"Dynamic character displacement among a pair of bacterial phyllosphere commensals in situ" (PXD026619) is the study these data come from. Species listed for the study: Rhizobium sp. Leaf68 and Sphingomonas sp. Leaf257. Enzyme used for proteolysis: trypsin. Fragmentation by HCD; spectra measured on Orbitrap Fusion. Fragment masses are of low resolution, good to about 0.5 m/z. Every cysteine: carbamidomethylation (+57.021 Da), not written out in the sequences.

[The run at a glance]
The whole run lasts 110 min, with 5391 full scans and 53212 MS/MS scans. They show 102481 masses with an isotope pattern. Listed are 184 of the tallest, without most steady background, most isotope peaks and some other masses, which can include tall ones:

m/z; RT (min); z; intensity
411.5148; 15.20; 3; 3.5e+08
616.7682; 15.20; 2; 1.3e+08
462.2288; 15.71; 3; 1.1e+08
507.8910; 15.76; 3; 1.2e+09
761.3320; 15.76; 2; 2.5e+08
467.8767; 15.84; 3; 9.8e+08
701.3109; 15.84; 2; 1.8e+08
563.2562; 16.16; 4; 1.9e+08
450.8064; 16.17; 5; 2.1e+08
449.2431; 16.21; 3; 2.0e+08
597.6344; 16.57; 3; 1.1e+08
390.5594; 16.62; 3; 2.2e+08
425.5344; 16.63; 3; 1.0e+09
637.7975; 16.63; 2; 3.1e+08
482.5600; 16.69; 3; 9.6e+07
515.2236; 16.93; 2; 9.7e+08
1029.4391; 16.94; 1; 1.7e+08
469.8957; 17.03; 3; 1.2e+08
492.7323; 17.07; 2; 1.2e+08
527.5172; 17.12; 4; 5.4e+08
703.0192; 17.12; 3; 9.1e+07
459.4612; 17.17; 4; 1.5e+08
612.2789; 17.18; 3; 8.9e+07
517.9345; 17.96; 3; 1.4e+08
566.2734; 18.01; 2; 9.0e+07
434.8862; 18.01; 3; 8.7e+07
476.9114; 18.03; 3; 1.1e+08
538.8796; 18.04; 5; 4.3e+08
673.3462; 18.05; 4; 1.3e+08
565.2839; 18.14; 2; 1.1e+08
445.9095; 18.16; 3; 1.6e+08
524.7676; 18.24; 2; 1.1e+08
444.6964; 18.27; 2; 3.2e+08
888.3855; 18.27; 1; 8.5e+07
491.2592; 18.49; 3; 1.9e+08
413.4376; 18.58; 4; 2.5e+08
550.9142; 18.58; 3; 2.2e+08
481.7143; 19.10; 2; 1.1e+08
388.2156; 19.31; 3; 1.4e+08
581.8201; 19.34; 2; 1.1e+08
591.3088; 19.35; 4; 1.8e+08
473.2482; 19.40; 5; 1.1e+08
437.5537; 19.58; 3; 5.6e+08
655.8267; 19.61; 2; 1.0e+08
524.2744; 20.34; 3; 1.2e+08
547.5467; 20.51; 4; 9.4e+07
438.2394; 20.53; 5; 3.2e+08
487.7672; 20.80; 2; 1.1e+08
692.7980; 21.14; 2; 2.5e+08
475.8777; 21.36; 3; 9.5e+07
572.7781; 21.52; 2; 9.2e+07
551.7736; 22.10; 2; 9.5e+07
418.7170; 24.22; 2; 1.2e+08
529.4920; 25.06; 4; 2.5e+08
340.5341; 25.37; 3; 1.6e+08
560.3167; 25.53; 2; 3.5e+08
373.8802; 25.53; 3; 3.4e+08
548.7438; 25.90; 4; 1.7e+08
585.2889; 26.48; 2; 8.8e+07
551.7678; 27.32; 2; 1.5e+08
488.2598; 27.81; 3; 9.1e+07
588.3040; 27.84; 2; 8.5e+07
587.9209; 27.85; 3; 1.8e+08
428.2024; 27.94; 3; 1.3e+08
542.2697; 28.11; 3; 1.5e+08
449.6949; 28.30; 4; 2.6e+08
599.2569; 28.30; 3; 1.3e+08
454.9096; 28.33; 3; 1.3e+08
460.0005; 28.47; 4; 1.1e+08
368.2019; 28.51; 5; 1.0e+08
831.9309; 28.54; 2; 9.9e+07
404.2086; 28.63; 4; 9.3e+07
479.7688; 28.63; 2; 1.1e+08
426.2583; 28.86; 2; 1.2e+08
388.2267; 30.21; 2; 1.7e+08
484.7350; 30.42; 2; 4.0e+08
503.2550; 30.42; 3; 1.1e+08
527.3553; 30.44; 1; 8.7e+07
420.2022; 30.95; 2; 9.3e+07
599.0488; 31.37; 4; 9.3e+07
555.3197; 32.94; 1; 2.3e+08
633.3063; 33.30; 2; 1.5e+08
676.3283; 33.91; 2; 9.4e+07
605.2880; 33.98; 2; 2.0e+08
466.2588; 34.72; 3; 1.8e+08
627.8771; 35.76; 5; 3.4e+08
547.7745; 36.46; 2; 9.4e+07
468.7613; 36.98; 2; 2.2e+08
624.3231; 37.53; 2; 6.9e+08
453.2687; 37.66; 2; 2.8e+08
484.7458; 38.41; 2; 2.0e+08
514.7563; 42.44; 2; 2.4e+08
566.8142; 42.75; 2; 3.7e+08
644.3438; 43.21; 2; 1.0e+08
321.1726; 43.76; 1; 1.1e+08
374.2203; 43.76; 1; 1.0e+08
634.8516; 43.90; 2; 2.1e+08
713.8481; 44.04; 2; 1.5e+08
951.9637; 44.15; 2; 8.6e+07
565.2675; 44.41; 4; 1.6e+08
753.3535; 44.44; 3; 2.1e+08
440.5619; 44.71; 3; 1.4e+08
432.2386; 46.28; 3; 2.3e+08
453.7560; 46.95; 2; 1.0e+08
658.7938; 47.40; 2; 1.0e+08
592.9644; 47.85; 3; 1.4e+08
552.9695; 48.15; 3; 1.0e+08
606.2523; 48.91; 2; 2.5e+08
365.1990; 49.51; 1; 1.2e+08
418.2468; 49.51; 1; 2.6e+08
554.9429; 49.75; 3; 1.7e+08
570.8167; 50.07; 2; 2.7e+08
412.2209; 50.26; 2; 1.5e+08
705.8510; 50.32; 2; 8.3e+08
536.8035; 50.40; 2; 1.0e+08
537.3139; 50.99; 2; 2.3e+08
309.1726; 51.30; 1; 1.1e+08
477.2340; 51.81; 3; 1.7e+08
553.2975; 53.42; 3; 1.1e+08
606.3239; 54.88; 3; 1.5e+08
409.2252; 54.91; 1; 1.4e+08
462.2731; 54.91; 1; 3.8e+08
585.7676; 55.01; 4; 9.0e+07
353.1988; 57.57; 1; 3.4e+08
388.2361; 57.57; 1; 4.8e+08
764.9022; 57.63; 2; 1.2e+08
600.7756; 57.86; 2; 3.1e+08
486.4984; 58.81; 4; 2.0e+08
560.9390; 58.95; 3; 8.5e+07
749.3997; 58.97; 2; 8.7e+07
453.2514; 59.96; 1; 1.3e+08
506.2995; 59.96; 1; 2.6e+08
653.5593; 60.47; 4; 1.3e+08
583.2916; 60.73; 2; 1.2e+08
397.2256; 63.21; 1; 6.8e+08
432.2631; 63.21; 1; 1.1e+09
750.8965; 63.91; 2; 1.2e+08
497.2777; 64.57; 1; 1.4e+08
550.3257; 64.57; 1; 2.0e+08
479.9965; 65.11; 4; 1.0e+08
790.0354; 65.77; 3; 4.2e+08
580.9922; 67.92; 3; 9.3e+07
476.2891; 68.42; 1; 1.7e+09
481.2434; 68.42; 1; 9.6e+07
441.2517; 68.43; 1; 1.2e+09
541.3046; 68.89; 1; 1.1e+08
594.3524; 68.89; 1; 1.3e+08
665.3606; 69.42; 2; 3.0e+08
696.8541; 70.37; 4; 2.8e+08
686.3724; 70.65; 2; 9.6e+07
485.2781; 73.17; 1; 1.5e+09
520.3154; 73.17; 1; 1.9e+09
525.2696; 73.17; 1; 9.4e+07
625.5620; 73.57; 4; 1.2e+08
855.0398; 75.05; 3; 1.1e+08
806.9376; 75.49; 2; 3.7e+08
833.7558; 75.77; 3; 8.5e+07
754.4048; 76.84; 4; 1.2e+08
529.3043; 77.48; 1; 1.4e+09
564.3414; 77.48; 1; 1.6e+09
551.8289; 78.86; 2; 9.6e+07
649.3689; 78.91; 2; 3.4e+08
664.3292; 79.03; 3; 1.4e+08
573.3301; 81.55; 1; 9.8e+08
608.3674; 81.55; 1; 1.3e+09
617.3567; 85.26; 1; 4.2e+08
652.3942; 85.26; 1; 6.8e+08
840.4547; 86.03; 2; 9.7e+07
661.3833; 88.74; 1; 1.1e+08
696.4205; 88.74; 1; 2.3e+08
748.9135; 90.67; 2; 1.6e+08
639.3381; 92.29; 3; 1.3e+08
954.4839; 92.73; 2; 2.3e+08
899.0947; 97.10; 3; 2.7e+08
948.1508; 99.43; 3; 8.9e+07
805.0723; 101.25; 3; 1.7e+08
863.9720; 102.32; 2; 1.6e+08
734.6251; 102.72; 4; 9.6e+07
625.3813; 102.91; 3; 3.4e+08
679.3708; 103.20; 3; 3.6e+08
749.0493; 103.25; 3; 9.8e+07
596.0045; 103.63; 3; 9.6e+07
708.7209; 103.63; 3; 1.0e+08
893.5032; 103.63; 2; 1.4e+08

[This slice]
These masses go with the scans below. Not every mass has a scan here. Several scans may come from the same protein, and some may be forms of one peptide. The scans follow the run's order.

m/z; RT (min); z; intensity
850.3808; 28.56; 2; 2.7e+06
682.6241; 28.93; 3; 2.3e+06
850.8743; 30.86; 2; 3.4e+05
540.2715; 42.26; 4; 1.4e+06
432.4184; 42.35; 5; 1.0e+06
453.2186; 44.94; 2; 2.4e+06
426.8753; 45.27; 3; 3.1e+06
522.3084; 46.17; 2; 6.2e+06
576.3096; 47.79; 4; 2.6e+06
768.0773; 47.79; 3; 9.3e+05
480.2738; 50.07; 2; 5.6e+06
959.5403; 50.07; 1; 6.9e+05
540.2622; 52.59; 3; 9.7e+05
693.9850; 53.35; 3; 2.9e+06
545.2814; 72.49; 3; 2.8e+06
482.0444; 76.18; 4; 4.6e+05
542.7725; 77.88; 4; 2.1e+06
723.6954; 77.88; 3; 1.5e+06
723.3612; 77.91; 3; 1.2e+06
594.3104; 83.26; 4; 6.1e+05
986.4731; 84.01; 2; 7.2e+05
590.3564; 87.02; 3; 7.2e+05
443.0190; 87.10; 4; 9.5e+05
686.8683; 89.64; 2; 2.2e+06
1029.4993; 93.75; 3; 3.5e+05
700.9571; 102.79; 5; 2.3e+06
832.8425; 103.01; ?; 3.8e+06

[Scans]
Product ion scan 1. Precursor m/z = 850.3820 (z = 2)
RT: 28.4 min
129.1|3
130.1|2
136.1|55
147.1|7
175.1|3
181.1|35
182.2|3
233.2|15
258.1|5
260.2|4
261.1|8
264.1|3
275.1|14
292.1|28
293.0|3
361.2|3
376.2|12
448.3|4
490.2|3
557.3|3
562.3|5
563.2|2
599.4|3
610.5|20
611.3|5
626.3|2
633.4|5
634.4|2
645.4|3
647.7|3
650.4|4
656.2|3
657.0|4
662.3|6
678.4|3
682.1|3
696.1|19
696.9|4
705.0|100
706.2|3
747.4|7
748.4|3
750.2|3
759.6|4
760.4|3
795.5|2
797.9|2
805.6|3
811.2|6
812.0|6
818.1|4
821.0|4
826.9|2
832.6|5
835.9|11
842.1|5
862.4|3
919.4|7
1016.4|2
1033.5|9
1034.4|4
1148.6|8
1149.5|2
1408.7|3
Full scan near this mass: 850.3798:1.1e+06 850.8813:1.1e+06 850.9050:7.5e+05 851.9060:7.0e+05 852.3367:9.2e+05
Sequences that fit:
* YQPYDNGDNANSTIK 99%
Protein: Glutamate synthase [NADPH] large chain (gltB, A0A7Y7QVK4, Sphingomonas sanguinis)
Ions assigned:
* 129.1 = y1-H2O+
* 147.1 = y1+
* 260.2 = y2+
* 264.1 = a2+
* 275.1 = b2-NH3+
* 292.1 = b2+
* 448.3 = y4+
* 562.3 = y5+
* 563.2 = y5+ isotope
* 633.4 = y6+
* 634.4 = y6+ isotope
* 650.4 = b5-NH3+
* 705.0 = y13++
* 747.4 = y7+
* 748.4 = y7+ isotope
* 862.4 = y8+
* 919.4 = y9+
* 1016.4 = y10-NH3+
* 1033.5 = y10+
* 1034.4 = y10+ isotope
* 1148.6 = y11+
* 1149.5 = y11+ isotope
* 1408.7 = y13+

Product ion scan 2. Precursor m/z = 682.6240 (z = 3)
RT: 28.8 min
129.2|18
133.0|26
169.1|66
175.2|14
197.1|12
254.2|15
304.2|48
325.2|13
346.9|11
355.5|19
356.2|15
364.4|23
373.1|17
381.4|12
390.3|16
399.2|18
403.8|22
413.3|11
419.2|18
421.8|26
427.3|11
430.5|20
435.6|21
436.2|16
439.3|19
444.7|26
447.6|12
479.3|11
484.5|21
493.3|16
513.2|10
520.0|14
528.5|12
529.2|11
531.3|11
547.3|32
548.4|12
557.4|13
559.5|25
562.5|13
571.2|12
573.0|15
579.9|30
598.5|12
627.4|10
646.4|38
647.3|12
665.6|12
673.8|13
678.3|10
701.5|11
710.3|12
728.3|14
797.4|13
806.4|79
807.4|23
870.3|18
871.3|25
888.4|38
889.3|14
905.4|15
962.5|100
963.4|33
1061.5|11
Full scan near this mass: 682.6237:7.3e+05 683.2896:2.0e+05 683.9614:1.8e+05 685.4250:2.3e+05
Sequences that fit:
* QCHSNTCPVGVCVQDER 99%
Protein: Glutamate synthase [NADPH] large chain (gltB, A0A7Y7QVK4, Sphingomonas sanguinis)
Ions assigned:
* 175.2 = y1+
* 304.2 = y2+
* 403.8 = y6++
* 419.2 = y3+
* 444.7 = b7++
* 493.3 = b8++
* 513.2 = b4+
* 531.3 = y9++
* 547.3 = y4+
* 548.4 = y4+ isotope
* 562.5 = b10-H2O++
* 579.9 = y10++
* 627.4 = b5+
* 646.4 = y5+
* 647.3 = y5+ isotope
* 710.3 = b6-H2O+ or y12++
* 728.3 = b6+
* 806.4 = y6+
* 807.4 = y6+ isotope
* 870.3 = b7-H2O+
* 871.3 = b7-NH3+
* 888.4 = b7+
* 889.3 = b7+ isotope
* 905.4 = y7+
* 962.5 = y8+
* 963.4 = y8+ isotope
* 1061.5 = y9+

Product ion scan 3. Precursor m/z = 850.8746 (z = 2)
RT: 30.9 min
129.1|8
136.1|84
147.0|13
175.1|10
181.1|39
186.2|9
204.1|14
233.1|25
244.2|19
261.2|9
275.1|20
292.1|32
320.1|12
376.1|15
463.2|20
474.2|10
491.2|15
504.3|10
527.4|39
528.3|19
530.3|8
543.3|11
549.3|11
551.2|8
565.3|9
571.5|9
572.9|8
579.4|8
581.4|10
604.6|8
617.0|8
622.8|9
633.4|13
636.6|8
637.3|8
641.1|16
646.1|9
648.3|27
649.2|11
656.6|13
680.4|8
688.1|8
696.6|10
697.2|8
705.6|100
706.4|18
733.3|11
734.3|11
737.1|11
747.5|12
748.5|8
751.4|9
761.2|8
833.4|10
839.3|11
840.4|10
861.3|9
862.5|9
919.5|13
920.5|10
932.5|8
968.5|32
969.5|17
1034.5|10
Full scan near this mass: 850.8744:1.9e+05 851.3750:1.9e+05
Compared with scan 1, the neutral mass is about 0.99 Da heavier. The peaks in common include scan 1's b2+, y1+, y6+, y7+, y8+ and y9+.
Sequences that fit:
* YQPYDN[+0.9840]GDNANSTIK 95%
Protein: Glutamate synthase [NADPH] large chain (gltB, A0A7Y7QVK4, Sphingomonas sanguinis)
Ions assigned:
* 129.1 = y1-H2O+
* 147.0 = y1+
* 275.1 = b2-NH3+
* 292.1 = b2+
* 633.4 = y6+
* 705.6 = y13++
* 747.5 = y7+
* 839.3 = b7+
* 862.5 = y8+
* 919.5 = y9+
* 920.5 = y9+ isotope
* 1034.5 = y10+

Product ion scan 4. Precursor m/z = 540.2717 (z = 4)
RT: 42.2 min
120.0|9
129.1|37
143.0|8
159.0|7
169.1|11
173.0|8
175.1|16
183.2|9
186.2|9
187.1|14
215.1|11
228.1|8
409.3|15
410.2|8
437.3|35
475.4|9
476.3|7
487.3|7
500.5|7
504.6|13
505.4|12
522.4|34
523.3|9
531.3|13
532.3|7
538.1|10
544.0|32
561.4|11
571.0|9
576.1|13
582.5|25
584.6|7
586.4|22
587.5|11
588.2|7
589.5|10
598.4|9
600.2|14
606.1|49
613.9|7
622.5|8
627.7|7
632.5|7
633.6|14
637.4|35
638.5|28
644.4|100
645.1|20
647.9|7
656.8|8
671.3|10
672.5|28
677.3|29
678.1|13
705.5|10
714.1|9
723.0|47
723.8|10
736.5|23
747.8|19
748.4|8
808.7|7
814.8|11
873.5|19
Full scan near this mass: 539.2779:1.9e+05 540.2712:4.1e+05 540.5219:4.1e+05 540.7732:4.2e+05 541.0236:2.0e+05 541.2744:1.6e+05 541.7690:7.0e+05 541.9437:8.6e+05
Sequences that fit:
* GAVDADGKTGDGAGLHVDLPHR 99%
Protein: Glutamate synthase [NADPH] large chain (gltB, A0A7Y7QVK4, Sphingomonas sanguinis)
Ions assigned:
* 129.1 = b2+
* 175.1 = y1+
* 228.1 = b3+
* 409.3 = y3+
* 522.4 = y4+
* 523.3 = y4+ isotope
* 544.0 = y16+++
* 586.4 = y11++ or b7+
* 606.1 = y18+++
* 637.4 = y5+
* 672.5 = y13++
* 723.0 = y14++
* 736.5 = y6+
* 873.5 = y7+

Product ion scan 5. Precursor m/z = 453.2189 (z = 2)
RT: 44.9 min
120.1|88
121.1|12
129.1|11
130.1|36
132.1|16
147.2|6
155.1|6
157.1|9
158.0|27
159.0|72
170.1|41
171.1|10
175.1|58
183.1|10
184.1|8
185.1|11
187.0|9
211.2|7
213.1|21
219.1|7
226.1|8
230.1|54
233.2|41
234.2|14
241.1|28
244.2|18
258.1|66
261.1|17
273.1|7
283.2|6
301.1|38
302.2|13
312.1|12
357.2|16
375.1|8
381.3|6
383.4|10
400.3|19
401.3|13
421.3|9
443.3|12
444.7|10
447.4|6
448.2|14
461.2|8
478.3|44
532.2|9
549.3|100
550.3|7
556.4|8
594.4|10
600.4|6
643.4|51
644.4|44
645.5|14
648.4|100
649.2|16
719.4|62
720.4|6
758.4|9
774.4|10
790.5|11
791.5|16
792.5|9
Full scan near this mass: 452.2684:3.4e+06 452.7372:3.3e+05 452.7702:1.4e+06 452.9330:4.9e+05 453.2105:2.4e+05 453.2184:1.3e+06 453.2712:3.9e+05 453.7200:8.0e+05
Sequences that fit:
* WAVAGMDR 98%
Protein: Glutamate synthase [NADPH] large chain (gltB, A0A7Y7QVK4, Sphingomonas sanguinis)
Ions assigned:
* 157.1 = y1-H2O+
* 175.1 = y1+
* 230.1 = a2+
* 258.1 = b2+
* 273.1 = y2-NH3+
* 357.2 = b3+
* 400.3 = a4+
* 421.3 = y3+
* 461.2 = y4-NH3+
* 478.3 = y4+
* 549.3 = y5+
* 550.3 = y5+ isotope
* 648.4 = y6+
* 649.2 = y6+ isotope
* 719.4 = y7+
* 720.4 = y7+ isotope

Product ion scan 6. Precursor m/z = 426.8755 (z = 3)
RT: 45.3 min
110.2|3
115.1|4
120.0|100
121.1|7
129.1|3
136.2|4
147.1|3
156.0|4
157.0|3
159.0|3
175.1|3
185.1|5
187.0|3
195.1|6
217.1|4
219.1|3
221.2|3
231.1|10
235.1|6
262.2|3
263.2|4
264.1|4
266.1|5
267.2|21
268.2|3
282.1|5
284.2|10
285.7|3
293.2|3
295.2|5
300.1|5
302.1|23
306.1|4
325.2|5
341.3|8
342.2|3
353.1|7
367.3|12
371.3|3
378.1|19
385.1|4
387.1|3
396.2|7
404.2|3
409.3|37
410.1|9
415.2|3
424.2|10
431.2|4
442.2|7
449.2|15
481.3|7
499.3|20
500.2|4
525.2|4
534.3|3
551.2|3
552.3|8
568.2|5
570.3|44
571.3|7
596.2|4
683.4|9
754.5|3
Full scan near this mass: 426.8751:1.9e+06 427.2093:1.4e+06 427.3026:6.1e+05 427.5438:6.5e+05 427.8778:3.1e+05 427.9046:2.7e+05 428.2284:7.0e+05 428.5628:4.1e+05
Sequences that fit:
* FFDDAIAASGHK 99%
Protein: Glutamate synthase [NADPH] large chain (gltB, A0A7Y7QVK4, Sphingomonas sanguinis)
Ions assigned:
* 120.0 = immonium F
* 129.1 = y1-H2O+
* 147.1 = y1+
* 266.1 = y2-H2O+
* 267.2 = a2+ or y2-NH3+
* 284.2 = y2+
* 285.7 = y6++
* 295.2 = b2+
* 341.3 = y3+
* 378.1 = y11+++ or y8++
* 481.3 = y5-H2O+
* 499.3 = y5+
* 500.2 = y5+ isotope
* 525.2 = b4+
* 570.3 = y6+
* 571.3 = y6+ isotope
* 596.2 = b5+
* 683.4 = y7+

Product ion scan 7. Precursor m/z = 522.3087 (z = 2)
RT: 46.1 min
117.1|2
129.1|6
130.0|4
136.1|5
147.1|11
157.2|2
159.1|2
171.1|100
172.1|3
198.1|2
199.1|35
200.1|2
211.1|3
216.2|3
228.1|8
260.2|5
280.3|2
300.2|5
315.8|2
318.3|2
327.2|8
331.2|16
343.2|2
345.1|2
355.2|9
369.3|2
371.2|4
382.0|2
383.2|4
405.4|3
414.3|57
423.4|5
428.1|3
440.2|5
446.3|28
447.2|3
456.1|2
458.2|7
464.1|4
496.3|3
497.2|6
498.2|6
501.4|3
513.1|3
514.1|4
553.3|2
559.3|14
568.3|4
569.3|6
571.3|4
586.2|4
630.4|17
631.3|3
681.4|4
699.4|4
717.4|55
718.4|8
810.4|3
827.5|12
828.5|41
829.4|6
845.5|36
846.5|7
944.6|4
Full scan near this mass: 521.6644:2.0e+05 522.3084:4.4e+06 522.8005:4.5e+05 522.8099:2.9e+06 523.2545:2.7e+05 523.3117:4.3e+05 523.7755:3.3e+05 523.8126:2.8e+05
Sequences that fit:
* VVQSAIDALK 99%
Protein: Glutamate synthase [NADPH] large chain (gltB, A0A7Y7QVK4, Sphingomonas sanguinis)
Ions assigned:
* 129.1 = y1-H2O+
* 147.1 = y1+
* 171.1 = a2+
* 199.1 = b2+
* 260.2 = y2+
* 315.8 = y6++
* 327.2 = b3+
* 331.2 = y3+
* 414.3 = b4+
* 446.3 = y4+
* 447.2 = y4+ isotope
* 559.3 = y5+
* 630.4 = y6+
* 631.3 = y6+ isotope
* 699.4 = y7-H2O+
* 717.4 = y7+
* 718.4 = y7+ isotope
* 827.5 = y8-H2O+
* 828.5 = y8-NH3+
* 829.4 = y8-NH3+ isotope
* 845.5 = y8+
* 846.5 = y8+ isotope
* 944.6 = y9+

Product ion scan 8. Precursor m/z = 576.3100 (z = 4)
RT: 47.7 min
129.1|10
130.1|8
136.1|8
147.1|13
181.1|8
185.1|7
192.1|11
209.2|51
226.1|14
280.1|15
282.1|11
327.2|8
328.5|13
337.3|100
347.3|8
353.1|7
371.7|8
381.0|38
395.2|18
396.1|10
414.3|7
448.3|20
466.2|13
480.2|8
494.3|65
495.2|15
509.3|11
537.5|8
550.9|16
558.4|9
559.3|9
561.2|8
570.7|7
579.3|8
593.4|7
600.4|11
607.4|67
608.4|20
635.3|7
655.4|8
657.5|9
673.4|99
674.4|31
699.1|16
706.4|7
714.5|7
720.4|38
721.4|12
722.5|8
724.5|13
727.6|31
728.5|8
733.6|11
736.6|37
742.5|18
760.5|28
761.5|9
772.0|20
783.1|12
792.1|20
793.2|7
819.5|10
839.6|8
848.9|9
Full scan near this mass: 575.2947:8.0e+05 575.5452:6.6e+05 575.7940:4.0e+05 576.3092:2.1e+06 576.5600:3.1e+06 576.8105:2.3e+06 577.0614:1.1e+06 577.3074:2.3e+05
Sequences that fit:
* AHADVILVSGHVGGTGASPQTSIK 99%
Protein: Glutamate synthase [NADPH] large chain (gltB, A0A7Y7QVK4, Sphingomonas sanguinis)
Ions assigned:
* 129.1 = y1-H2O+
* 147.1 = y1+
* 181.1 = a2+
* 209.2 = b2+
* 280.1 = b3+
* 337.3 = y6++
* 347.3 = y3+
* 381.0 = y7++
* 395.2 = b4+
* 448.3 = y4+
* 494.3 = b5+
* 495.2 = b5+ isotope
* 550.9 = b11++
* 559.3 = y5-NH3+
* 579.3 = a6+
* 600.4 = b12++
* 607.4 = b6+
* 608.4 = b6+ isotope
* 655.4 = y6-H2O+
* 657.5 = b14++
* 673.4 = y6+
* 674.4 = y6+ isotope
* 720.4 = b7+
* 721.4 = b7+ isotope
* 727.6 = b16-H2O++
* 736.6 = b16++
* 742.5 = y16++ or y7-H2O+
* 760.5 = y7+
* 761.5 = y7+ isotope
* 772.0 = b17++
* 792.1 = y17++
* 819.5 = b8+

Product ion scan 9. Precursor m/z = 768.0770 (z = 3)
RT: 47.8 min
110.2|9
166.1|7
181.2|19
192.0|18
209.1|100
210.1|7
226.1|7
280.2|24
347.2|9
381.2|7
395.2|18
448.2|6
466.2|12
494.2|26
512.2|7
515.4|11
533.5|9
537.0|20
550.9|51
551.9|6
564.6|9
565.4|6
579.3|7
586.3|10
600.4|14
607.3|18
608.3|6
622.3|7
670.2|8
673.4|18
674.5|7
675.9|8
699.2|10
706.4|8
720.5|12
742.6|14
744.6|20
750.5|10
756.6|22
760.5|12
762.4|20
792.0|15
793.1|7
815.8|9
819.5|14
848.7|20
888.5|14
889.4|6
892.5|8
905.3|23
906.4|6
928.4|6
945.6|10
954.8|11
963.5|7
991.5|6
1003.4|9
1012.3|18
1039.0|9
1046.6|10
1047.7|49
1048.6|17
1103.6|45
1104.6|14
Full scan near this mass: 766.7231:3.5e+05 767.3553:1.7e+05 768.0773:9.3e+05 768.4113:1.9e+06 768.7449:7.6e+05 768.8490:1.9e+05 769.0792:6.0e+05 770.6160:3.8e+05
The same neutral mass as scan 8, in a different charge state and at about the same time. Shared peaks include scan 8's b11++, b12++, y3+, y4+, y6+, y7+, y7++ and y17++.
Sequences that fit:
* AHADVILVSGHVGGTGASPQTSIK 99%
Protein: Glutamate synthase [NADPH] large chain (gltB, A0A7Y7QVK4, Sphingomonas sanguinis)
Ions assigned:
* 181.2 = a2+
* 209.1 = b2+
* 280.2 = b3+
* 347.2 = y3+
* 381.2 = y7++
* 395.2 = b4+
* 448.2 = y4+
* 494.2 = b5+
* 550.9 = b11++
* 579.3 = a6+
* 600.4 = b12++
* 607.3 = b6+
* 608.3 = b6+ isotope
* 670.2 = y14++
* 673.4 = y6+
* 674.5 = y6+ isotope
* 720.5 = b7+
* 742.6 = y16++
* 744.6 = y23+++
* 760.5 = y7+
* 762.4 = parent-H2O+++
* 792.0 = y17++
* 815.8 = b18++
* 819.5 = b8+
* 848.7 = y18++
* 888.5 = y9+
* 889.4 = y9+ isotope
* 905.3 = y19++
* 945.6 = b10-H2O+ or y20-H2O++
* 954.8 = y20++
* 963.5 = b10+
* 1012.3 = y21++
* 1046.6 = y11+
* 1047.7 = y22++
* 1103.6 = y12+
* 1104.6 = y12+ isotope

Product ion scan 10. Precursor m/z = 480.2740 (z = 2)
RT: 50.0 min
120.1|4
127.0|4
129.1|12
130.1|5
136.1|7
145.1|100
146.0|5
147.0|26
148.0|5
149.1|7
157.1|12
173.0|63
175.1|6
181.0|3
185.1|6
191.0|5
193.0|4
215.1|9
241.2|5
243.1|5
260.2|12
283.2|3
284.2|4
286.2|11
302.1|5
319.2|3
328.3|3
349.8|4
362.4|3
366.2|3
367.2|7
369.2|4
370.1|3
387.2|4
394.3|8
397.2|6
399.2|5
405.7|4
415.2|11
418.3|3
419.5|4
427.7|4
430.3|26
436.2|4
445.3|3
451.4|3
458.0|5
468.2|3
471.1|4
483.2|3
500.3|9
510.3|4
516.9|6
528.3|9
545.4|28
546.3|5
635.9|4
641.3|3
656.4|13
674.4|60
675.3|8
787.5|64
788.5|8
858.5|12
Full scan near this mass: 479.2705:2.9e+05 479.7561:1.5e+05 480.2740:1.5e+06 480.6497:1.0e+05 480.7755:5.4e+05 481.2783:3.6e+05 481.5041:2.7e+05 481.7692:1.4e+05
Sequences that fit:
* TAIEDGLLK 99%
Protein: Glutamate synthase [NADPH] large chain (gltB, A0A7Y7QVK4, Sphingomonas sanguinis)
Ions assigned:
* 129.1 = y1-H2O+
* 145.1 = a2+
* 147.0 = y1+
* 173.0 = b2+
* 243.1 = y2-NH3+
* 260.2 = y2+
* 286.2 = b3+
* 387.2 = a4+
* 394.3 = y7++
* 397.2 = b4-H2O+
* 415.2 = b4+
* 430.3 = y4+
* 528.3 = y5-NH3+
* 545.4 = y5+
* 546.3 = y5+ isotope
* 656.4 = y6-H2O+
* 674.4 = y6+
* 675.3 = y6+ isotope
* 787.5 = y7+
* 788.5 = y7+ isotope
* 858.5 = y8+

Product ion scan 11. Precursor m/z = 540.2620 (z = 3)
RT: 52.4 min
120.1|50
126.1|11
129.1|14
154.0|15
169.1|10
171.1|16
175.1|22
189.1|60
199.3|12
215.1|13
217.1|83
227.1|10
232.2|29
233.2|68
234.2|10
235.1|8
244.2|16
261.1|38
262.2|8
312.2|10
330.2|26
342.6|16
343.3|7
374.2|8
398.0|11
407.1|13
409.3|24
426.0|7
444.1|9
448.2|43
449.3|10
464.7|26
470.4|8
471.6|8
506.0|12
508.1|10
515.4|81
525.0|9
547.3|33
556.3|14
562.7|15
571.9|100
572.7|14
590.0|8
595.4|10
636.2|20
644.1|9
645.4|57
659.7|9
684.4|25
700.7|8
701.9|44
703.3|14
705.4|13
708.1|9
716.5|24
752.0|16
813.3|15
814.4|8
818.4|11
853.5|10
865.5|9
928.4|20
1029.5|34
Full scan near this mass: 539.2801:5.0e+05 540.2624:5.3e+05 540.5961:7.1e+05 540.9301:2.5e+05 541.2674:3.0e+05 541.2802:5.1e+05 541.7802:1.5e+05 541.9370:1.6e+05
Sequences that fit:
* SELFLTDEHVSEGR 99%
Protein: Glutamate synthase [NADPH] large chain (gltB, A0A7Y7QVK4, Sphingomonas sanguinis)
Ions assigned:
* 120.1 = immonium F
* 175.1 = y1+
* 189.1 = a2+
* 215.1 = y2-NH3+
* 217.1 = b2+
* 232.2 = y2+
* 312.2 = b3-H2O+
* 330.2 = b3+
* 407.1 = y7++
* 448.2 = y4+
* 464.7 = y8++
* 515.4 = y9++
* 547.3 = y5+
* 571.9 = y10++
* 645.4 = y11++
* 684.4 = y6+
* 701.9 = y12++
* 813.3 = y7+
* 814.4 = y7+ isotope
* 928.4 = y8+
* 1029.5 = y9+

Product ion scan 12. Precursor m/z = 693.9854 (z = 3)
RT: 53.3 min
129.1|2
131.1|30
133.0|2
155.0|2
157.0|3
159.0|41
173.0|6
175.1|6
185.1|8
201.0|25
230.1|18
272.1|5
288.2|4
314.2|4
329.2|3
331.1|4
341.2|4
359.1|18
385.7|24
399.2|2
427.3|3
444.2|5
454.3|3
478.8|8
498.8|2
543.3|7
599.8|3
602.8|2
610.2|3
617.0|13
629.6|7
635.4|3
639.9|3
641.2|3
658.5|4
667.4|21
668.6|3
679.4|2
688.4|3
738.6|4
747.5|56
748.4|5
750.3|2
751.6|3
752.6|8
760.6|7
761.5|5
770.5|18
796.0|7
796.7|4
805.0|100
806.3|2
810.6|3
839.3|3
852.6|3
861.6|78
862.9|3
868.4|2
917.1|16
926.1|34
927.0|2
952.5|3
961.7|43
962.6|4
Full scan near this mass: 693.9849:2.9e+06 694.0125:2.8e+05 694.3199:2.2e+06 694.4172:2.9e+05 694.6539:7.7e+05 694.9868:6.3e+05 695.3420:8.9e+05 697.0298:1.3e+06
Sequences that fit:
* SAAEIDCTFEADGGPDRLR 99%
Protein: Glutamate synthase [NADPH] large chain (gltB, A0A7Y7QVK4, Sphingomonas sanguinis)
Ions assigned:
* 131.1 = a2+
* 159.0 = b2+
* 175.1 = y1+
* 230.1 = b3+
* 288.2 = y2+
* 341.2 = b4-H2O+
* 359.1 = b4+
* 385.7 = y7++
* 427.3 = y3-NH3+
* 444.2 = y3+
* 454.3 = b5-H2O+
* 478.8 = y9++
* 543.3 = y10++
* 617.0 = y11++
* 667.4 = y12++
* 747.5 = y13++
* 770.5 = y7+
* 805.0 = y14++
* 861.6 = y15++
* 868.4 = y8-NH3+
* 917.1 = y16-H2O++
* 926.1 = y16++
* 961.7 = y17++

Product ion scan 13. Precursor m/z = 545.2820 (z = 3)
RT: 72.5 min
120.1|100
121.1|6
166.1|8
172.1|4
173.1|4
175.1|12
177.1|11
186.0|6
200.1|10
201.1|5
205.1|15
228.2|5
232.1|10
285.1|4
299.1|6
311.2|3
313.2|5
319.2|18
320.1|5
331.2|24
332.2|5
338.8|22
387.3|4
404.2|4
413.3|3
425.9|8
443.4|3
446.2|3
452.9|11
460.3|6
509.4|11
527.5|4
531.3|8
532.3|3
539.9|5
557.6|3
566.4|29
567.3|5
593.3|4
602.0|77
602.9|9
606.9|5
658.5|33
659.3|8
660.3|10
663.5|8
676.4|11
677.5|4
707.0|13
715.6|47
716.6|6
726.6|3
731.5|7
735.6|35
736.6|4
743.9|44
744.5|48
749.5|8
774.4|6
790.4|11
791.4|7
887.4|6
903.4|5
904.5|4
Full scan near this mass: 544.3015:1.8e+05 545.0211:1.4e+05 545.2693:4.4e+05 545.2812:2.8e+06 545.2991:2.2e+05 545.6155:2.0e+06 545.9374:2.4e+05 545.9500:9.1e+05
Sequences that fit:
* FGNLANILDTEDRR 99%
Protein: Glutamate synthase [NADPH] large chain (gltB, A0A7Y7QVK4, Sphingomonas sanguinis)
Ions assigned:
* 120.1 = immonium F
* 166.1 = y2++
* 175.1 = y1+
* 177.1 = a2+
* 205.1 = b2+
* 313.2 = y2-H2O+
* 319.2 = b3+
* 331.2 = y2+
* 338.8 = y5++
* 404.2 = a4+
* 413.3 = b8-H2O++
* 446.2 = y3+
* 452.9 = y7++
* 509.4 = y8++
* 566.4 = y9++
* 602.0 = y10++
* 658.5 = y11++
* 676.4 = y5+
* 677.5 = y5+ isotope
* 715.6 = y12++
* 743.9 = y13++
* 887.4 = y7-NH3+

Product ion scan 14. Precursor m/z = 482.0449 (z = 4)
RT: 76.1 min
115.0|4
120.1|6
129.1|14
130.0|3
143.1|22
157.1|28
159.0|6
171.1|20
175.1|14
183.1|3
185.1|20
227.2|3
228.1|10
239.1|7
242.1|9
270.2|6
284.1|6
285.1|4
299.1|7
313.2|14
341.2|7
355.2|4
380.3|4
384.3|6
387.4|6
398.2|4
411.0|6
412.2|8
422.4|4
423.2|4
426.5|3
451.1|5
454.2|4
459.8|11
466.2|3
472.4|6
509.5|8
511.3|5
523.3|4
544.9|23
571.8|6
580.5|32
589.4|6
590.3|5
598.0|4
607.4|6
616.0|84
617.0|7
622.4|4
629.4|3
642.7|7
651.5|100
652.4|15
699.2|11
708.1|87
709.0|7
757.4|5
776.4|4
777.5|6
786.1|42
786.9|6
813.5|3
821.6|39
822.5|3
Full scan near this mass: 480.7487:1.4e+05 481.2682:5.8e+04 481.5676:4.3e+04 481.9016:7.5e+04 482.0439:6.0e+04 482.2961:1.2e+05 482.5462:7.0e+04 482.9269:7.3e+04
Sequences that fit:
* VAIAGVLAAAAVHTHLVRR 99%
Protein: Glutamate synthase [NADPH] large chain (gltB, A0A7Y7QVK4, Sphingomonas sanguinis)
Ions assigned:
* 143.1 = a2+
* 157.1 = y1-H2O+
* 171.1 = b2+
* 175.1 = y1+
* 284.1 = b3+
* 313.2 = y2-H2O+
* 355.2 = b4+
* 412.2 = b5+
* 459.8 = y7++
* 509.5 = y8++
* 511.3 = b6+
* 544.9 = y9++
* 580.5 = y10++
* 616.0 = y11++
* 651.5 = y12++
* 699.2 = y13-H2O++ or y13-NH3++
* 708.1 = y13++
* 757.4 = y14++
* 786.1 = y15++
* 821.6 = y16++

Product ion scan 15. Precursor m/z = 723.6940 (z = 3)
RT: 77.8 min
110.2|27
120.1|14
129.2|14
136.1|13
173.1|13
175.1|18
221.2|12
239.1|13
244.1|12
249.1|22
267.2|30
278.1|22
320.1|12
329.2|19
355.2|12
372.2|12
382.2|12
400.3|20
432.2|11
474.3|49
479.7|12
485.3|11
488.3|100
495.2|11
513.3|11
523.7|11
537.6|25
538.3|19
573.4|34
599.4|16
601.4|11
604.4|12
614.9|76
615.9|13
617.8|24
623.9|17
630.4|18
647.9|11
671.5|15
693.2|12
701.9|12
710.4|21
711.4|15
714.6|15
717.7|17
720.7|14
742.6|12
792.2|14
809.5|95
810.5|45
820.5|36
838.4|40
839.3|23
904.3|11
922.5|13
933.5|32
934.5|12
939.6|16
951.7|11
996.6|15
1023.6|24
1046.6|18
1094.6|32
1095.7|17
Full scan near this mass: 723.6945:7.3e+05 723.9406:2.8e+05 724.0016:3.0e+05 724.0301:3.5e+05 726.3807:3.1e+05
Sequences that fit:
* HEAAWDQHVATLPIGGFYR selected as M+1 99%
Protein: Glutamate synthase [NADPH] large chain (gltB, A0A7Y7QVK4, Sphingomonas sanguinis)
Ions assigned:
* 120.1 = immonium F
* 136.1 = immonium Y
* 175.1 = y1+
* 239.1 = a2+
* 249.1 = b2-H2O+
* 267.2 = b2+
* 320.1 = b3-H2O+ or y2-H2O+
* 485.3 = y3+
* 488.3 = b8++
* 573.4 = b10++
* 599.4 = y5+
* 614.9 = b11-H2O++
* 623.9 = b11++
* 671.5 = b12-H2O++
* 710.4 = b6+
* 717.7 = parent-H2O+++
* 809.5 = y7+
* 810.5 = y7+ isotope
* 820.5 = b7-H2O+
* 838.4 = b7+
* 839.3 = b7+ isotope
* 922.5 = y8+
* 951.7 = y17++
* 1023.6 = y9+
* 1094.6 = y10+
* 1095.7 = y10+ isotope

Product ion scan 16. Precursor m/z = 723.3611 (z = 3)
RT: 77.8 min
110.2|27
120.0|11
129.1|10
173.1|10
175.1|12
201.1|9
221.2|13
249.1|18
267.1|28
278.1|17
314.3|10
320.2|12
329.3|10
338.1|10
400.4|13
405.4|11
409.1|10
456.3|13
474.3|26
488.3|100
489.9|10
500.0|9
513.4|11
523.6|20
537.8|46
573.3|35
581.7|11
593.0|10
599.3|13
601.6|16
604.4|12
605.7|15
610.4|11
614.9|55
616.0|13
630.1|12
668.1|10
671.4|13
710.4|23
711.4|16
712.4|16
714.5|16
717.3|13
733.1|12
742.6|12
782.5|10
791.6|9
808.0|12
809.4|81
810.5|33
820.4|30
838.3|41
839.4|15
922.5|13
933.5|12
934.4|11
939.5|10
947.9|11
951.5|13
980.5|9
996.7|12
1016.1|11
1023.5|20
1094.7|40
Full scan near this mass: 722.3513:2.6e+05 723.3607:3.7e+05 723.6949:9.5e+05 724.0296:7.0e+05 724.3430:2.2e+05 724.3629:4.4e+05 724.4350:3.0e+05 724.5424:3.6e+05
Sequences that fit:
* HEAAWDQHVATLPIGGFYR 99%
Protein: Glutamate synthase [NADPH] large chain (gltB, A0A7Y7QVK4, Sphingomonas sanguinis)
Ions assigned:
* 120.0 = immonium F
* 175.1 = y1+
* 249.1 = b2-H2O+
* 267.1 = b2+
* 320.2 = y2-H2O+ or b3-H2O+
* 338.1 = b3+ or y2+
* 405.4 = y7++
* 409.1 = b4+
* 488.3 = b8++
* 537.8 = b9++
* 573.3 = b10++
* 599.3 = y5+
* 614.9 = b11-H2O++
* 710.4 = b6+
* 712.4 = y6+
* 717.3 = parent-H2O+++
* 809.4 = y7+
* 810.5 = y7+ isotope
* 820.4 = b7-H2O+
* 838.3 = b7+
* 839.4 = b7+ isotope
* 922.5 = y8+
* 951.5 = y17++
* 1016.1 = y18++
* 1023.5 = y9+
* 1094.7 = y10+

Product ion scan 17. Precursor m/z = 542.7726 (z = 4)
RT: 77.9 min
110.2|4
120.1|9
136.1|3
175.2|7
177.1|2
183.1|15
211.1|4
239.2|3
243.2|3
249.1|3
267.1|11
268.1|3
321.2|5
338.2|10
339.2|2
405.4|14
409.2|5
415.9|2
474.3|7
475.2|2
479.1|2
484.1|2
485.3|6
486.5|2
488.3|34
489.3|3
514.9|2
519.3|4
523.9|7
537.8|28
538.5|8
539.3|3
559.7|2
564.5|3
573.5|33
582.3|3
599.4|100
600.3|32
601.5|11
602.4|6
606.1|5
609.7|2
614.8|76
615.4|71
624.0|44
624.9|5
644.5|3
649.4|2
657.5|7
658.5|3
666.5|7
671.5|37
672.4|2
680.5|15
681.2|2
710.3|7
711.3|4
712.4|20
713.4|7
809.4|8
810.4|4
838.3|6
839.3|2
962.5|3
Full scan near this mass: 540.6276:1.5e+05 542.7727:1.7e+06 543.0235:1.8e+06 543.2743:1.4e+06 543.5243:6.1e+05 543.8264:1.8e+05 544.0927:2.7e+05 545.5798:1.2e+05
Same neutral mass as scan 16, in a different charge state and at about the same time. The peaks in common include scan 16's b8++, b9++, b10++, y1+, y5+, y6+, y7+ and y7++.
Sequences that fit:
* HEAAWDQHVATLPIGGFYR 99%
Protein: Glutamate synthase [NADPH] large chain (gltB, A0A7Y7QVK4, Sphingomonas sanguinis)
Ions assigned:
* 120.1 = immonium F
* 136.1 = immonium Y
* 175.2 = y1+
* 239.2 = a2+
* 243.2 = y3++
* 249.1 = b2-H2O+
* 267.1 = b2+
* 338.2 = y2+ or b3+
* 405.4 = y7++
* 409.2 = b4+
* 485.3 = y3+
* 486.5 = y3+ isotope
* 488.3 = b8++
* 537.8 = b9++
* 538.5 = parent-H2O++++
* 573.5 = b10++
* 582.3 = y5-NH3+
* 599.4 = y5+
* 600.3 = y5+ isotope
* 614.8 = b11-H2O++
* 624.0 = b11++
* 671.5 = b12-H2O++
* 680.5 = b12++
* 710.3 = b6+
* 711.3 = b6+ isotope
* 712.4 = y6+
* 713.4 = y6+ isotope
* 809.4 = y7+
* 838.3 = b7+
* 839.3 = b7+ isotope

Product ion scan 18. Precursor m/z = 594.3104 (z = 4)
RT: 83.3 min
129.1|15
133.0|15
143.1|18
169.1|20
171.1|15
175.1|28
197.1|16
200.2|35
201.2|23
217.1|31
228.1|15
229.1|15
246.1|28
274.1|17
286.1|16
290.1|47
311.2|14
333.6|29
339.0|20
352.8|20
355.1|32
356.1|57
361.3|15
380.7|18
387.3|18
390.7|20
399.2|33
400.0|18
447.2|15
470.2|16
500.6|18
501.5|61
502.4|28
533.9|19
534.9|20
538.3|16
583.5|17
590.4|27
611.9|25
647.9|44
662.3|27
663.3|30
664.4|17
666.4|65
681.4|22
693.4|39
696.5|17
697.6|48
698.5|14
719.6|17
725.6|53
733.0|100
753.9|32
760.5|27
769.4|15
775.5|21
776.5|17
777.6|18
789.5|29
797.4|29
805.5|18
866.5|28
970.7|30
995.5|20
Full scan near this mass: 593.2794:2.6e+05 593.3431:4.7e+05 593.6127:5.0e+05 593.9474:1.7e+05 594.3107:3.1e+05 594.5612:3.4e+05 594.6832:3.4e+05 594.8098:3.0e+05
Sequences that fit:
* GRLGPGQMIAVDLAEGKLYDDR 99%
Protein: Glutamate synthase [NADPH] large chain (gltB, A0A7Y7QVK4, Sphingomonas sanguinis)
Ions assigned:
* 175.1 = y1+
* 197.1 = b2-NH3+
* 290.1 = y2+
* 333.6 = b7++
* 399.2 = b8++
* 533.9 = y9++
* 538.3 = b6+
* 647.9 = y11++
* 663.3 = y5-H2O+
* 664.4 = y5-H2O+ isotope
* 666.4 = b7+
* 681.4 = y5+ or b14-H2O++
* 697.6 = y12++
* 733.0 = y13++
* 769.4 = a8+
* 789.5 = y14++
* 797.4 = b8+
* 866.5 = y7+
* 995.5 = y8+

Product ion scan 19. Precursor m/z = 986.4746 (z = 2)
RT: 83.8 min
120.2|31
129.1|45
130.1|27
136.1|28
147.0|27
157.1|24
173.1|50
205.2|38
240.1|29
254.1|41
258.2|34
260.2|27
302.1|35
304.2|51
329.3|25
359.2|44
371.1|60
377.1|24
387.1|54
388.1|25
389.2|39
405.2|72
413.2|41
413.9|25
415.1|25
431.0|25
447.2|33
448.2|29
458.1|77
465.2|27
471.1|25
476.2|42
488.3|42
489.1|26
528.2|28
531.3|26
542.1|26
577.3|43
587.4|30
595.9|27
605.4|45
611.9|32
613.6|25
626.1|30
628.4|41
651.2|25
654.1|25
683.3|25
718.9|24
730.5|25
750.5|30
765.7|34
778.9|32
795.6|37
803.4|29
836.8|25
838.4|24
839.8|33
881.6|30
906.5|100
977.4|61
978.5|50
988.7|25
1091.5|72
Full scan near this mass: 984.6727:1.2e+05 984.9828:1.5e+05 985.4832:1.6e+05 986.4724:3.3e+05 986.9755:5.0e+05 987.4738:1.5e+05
Sequences that fit:
* FGVTAEYLNACDEIEIK 99%
Protein: Glutamate synthase [NADPH] large chain (gltB, A0A7Y7QVK4, Sphingomonas sanguinis)
Ions assigned:
* 129.1 = y1-H2O+
* 136.1 = immonium Y
* 147.0 = y1+
* 205.2 = b2+
* 260.2 = y2+
* 304.2 = b3+
* 387.1 = b4-H2O+
* 389.2 = y3+
* 405.2 = b4+
* 476.2 = b5+
* 577.3 = a6+
* 587.4 = b6-H2O+
* 605.4 = b6+
* 906.5 = y7+
* 1091.5 = y9+

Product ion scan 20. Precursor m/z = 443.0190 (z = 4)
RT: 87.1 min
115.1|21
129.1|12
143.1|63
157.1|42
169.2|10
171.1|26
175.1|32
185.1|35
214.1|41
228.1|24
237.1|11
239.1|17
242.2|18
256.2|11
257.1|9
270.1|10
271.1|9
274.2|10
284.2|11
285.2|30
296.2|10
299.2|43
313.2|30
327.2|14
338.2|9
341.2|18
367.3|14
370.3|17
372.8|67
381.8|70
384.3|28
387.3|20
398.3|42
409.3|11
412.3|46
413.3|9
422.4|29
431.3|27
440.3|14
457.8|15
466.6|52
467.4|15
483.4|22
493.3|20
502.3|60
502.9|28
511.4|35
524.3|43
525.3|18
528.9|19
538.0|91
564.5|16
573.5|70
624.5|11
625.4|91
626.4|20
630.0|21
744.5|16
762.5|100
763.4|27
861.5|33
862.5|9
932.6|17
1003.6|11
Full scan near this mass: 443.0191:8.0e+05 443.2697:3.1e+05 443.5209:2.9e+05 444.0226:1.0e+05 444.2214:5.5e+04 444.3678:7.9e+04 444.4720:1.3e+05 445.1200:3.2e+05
Relative to scan 14, the neutral mass is about 156.10 Da lighter. Shared peaks include scan 14's b2+, b3+, b5+, b6+ and y1+. Moved by the same mass, divided by the ion's charge: that scan's y7++ to 381.8 (y6++ here), y8++ to 431.3 (y7++ here), y10++ to 502.3 (y9++ here), y11++ to 538.0 (y10++ here), y12++ to 573.5 (y11++ here).
Sequences that fit:
* VAIAGVLAAAAVHTHLVR 99%
Protein: Glutamate synthase [NADPH] large chain (gltB, A0A7Y7QVK4, Sphingomonas sanguinis)
Ions assigned:
* 143.1 = a2+
* 157.1 = y1-H2O+
* 171.1 = b2+
* 175.1 = y1+
* 256.2 = a3+ or y2-H2O+
* 274.2 = y2+
* 284.2 = b3+
* 370.3 = y3-NH3+
* 381.8 = y6++
* 387.3 = y3+
* 412.3 = b5+
* 413.3 = b5+ isotope
* 431.3 = y7++
* 483.4 = a6+
* 493.3 = b6-H2O+ or y9-H2O++
* 502.3 = y9++
* 511.4 = b6+
* 524.3 = y4+
* 525.3 = y4+ isotope
* 538.0 = y10++
* 573.5 = y11++
* 624.5 = b7+
* 625.4 = y5+
* 626.4 = y5+ isotope
* 630.0 = y12++
* 744.5 = y6-H2O+
* 762.5 = y6+
* 763.4 = y6+ isotope
* 861.5 = y7+
* 862.5 = y7+ isotope
* 932.6 = y8+
* 1003.6 = y9+

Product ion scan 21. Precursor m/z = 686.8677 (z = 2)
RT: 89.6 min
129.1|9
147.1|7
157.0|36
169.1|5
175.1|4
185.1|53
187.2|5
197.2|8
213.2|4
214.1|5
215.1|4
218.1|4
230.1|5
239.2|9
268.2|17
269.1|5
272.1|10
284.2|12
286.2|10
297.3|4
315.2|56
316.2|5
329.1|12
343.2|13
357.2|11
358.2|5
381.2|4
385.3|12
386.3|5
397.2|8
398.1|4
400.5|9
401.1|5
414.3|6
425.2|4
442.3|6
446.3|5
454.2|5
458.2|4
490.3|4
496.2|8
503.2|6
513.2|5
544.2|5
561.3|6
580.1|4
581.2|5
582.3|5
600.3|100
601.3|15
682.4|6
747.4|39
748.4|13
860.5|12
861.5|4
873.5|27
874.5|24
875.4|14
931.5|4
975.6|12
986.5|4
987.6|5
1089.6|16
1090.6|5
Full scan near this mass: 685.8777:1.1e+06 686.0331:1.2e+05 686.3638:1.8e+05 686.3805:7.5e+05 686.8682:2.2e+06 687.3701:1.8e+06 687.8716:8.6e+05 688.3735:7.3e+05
Sequences that fit:
* ALVNDLFPGMPAK 99%
Protein: Glutamate synthase [NADPH] large chain (gltB, A0A7Y7QVK4, Sphingomonas sanguinis)
Ions assigned:
* 129.1 = y1-H2O+
* 147.1 = y1+
* 157.0 = a2+
* 185.1 = b2+
* 218.1 = y2+
* 284.2 = b3+
* 297.3 = y3-H2O+
* 315.2 = y3+
* 381.2 = b4-NH3+
* 446.3 = y4+
* 496.2 = b5-NH3+
* 503.2 = y5+
* 513.2 = b5+
* 600.3 = y6+
* 601.3 = y6+ isotope
* 747.4 = y7+
* 748.4 = y7+ isotope
* 860.5 = y8+
* 861.5 = y8+ isotope
* 975.6 = y9+
* 1089.6 = y10+
* 1090.6 = y10+ isotope

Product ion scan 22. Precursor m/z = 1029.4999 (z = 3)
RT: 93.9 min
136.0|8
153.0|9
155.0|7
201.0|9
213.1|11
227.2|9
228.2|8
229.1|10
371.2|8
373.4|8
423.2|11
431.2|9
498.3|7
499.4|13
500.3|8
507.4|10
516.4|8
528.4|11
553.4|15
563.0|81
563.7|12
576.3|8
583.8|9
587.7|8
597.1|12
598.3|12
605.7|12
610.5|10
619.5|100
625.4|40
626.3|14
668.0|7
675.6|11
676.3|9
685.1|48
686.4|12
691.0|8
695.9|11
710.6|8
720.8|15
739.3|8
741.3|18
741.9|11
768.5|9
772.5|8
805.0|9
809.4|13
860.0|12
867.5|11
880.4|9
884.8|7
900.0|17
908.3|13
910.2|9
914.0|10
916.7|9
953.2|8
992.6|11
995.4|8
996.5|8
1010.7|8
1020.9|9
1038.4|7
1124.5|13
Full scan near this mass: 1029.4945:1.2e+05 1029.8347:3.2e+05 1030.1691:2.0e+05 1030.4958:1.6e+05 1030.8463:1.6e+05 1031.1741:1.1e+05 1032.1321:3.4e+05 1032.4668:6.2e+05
Sequences that fit:
* AQATRPEIEQIMIAGPMPDEVDAAEFEK 99%
Protein: Glutamate synthase [NADPH] large chain (gltB, A0A7Y7QVK4, Sphingomonas sanguinis)
Ions assigned:
* 423.2 = y3+
* 528.4 = b5+
* 563.0 = b10++
* 619.5 = b11++
* 625.4 = b6+
* 626.3 = b6+ isotope
* 685.1 = b12++
* 691.0 = y12++
* 809.4 = y7+
* 860.0 = y16++
* 867.5 = b8+
* 916.7 = y17-H2O++
* 996.5 = b9+
* 1124.5 = b10+

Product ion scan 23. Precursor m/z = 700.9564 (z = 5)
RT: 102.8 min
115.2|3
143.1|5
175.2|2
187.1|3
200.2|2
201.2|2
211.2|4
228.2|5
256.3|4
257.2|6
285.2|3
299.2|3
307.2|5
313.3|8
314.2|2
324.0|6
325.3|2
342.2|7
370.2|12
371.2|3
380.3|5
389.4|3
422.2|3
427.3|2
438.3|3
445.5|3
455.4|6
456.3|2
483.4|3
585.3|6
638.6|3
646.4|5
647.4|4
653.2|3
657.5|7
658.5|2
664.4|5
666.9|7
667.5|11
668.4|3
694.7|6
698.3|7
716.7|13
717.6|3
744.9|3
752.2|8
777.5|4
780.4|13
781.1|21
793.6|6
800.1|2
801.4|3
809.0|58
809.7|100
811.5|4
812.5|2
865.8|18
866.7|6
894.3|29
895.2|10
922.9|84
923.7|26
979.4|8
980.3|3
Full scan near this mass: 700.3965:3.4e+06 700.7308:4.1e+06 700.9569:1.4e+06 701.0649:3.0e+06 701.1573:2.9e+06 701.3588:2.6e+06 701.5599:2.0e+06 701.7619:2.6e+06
Sequences that fit:
* HATPGVTLISPPPHHDIYSIEDLAQLIYDCK 90%
Protein: Glutamate synthase [NADPH] large chain (gltB, A0A7Y7QVK4, Sphingomonas sanguinis)
Ions assigned:
* 307.2 = y2+
* 422.2 = y3+
* 585.3 = y4+
* 646.4 = b7-H2O+
* 664.4 = b7+
* 698.3 = y5+
* 809.7 = y20+++
* 811.5 = y6+
* 812.5 = y6+ isotope
* 922.9 = y15++

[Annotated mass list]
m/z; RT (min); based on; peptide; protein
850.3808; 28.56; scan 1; YQPYDNGDNANSTIK; gltB
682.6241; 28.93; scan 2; QCHSNTCPVGVCVQDER; gltB
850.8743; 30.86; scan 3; YQPYDN[+0.9840]GDNANSTIK; gltB
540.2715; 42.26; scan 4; GAVDADGKTGDGAGLHVDLPHR; gltB
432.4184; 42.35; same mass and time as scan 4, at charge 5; GAVDADGKTGDGAGLHVDLPHR; gltB
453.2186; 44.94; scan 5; WAVAGMDR; gltB
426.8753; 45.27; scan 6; FFDDAIAASGHK; gltB
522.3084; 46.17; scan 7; VVQSAIDALK; gltB
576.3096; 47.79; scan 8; AHADVILVSGHVGGTGASPQTSIK; gltB
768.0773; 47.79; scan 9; AHADVILVSGHVGGTGASPQTSIK; gltB
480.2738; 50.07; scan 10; TAIEDGLLK; gltB
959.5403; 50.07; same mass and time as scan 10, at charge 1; TAIEDGLLK; gltB
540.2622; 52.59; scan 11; SELFLTDEHVSEGR; gltB
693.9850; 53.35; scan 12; SAAEIDCTFEADGGPDRLR; gltB
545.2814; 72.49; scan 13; FGNLANILDTEDRR; gltB
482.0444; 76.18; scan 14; VAIAGVLAAAAVHTHLVRR; gltB
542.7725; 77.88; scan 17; HEAAWDQHVATLPIGGFYR; gltB
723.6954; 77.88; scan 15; HEAAWDQHVATLPIGGFYR selected as M+1; gltB
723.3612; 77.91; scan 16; HEAAWDQHVATLPIGGFYR; gltB
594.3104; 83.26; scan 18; GRLGPGQMIAVDLAEGKLYDDR; gltB
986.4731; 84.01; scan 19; FGVTAEYLNACDEIEIK; gltB
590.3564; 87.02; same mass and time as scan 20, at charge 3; VAIAGVLAAAAVHTHLVR; gltB
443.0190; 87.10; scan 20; VAIAGVLAAAAVHTHLVR; gltB
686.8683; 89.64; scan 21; ALVNDLFPGMPAK; gltB
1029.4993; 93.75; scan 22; AQATRPEIEQIMIAGPMPDEVDAAEFEK; gltB
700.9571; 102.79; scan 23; HATPGVTLISPPPHHDIYSIEDLAQLIYDCK; gltB
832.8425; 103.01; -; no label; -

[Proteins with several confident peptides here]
- Scans 1, 2, 3, 4, 5, 6, 7, 8, 9, 10, 11, 12, 13, 14, 15, 16, 17, 18, 19, 20, 21, 22 and 23: 19 peptides of Glutamate synthase [NADPH] large chain (gltB, A0A7Y7QVK4, Sphingomonas sanguinis). These scans cover residues 40-49, 55-88, 144-171, 365-372, 408-429, 550-563, 589-607, 626-658, 722-730, 757-769, 786-804, 918-932, 939-955, 982-1012, 1040-1063 and 1131-1147 of its 1505 residues.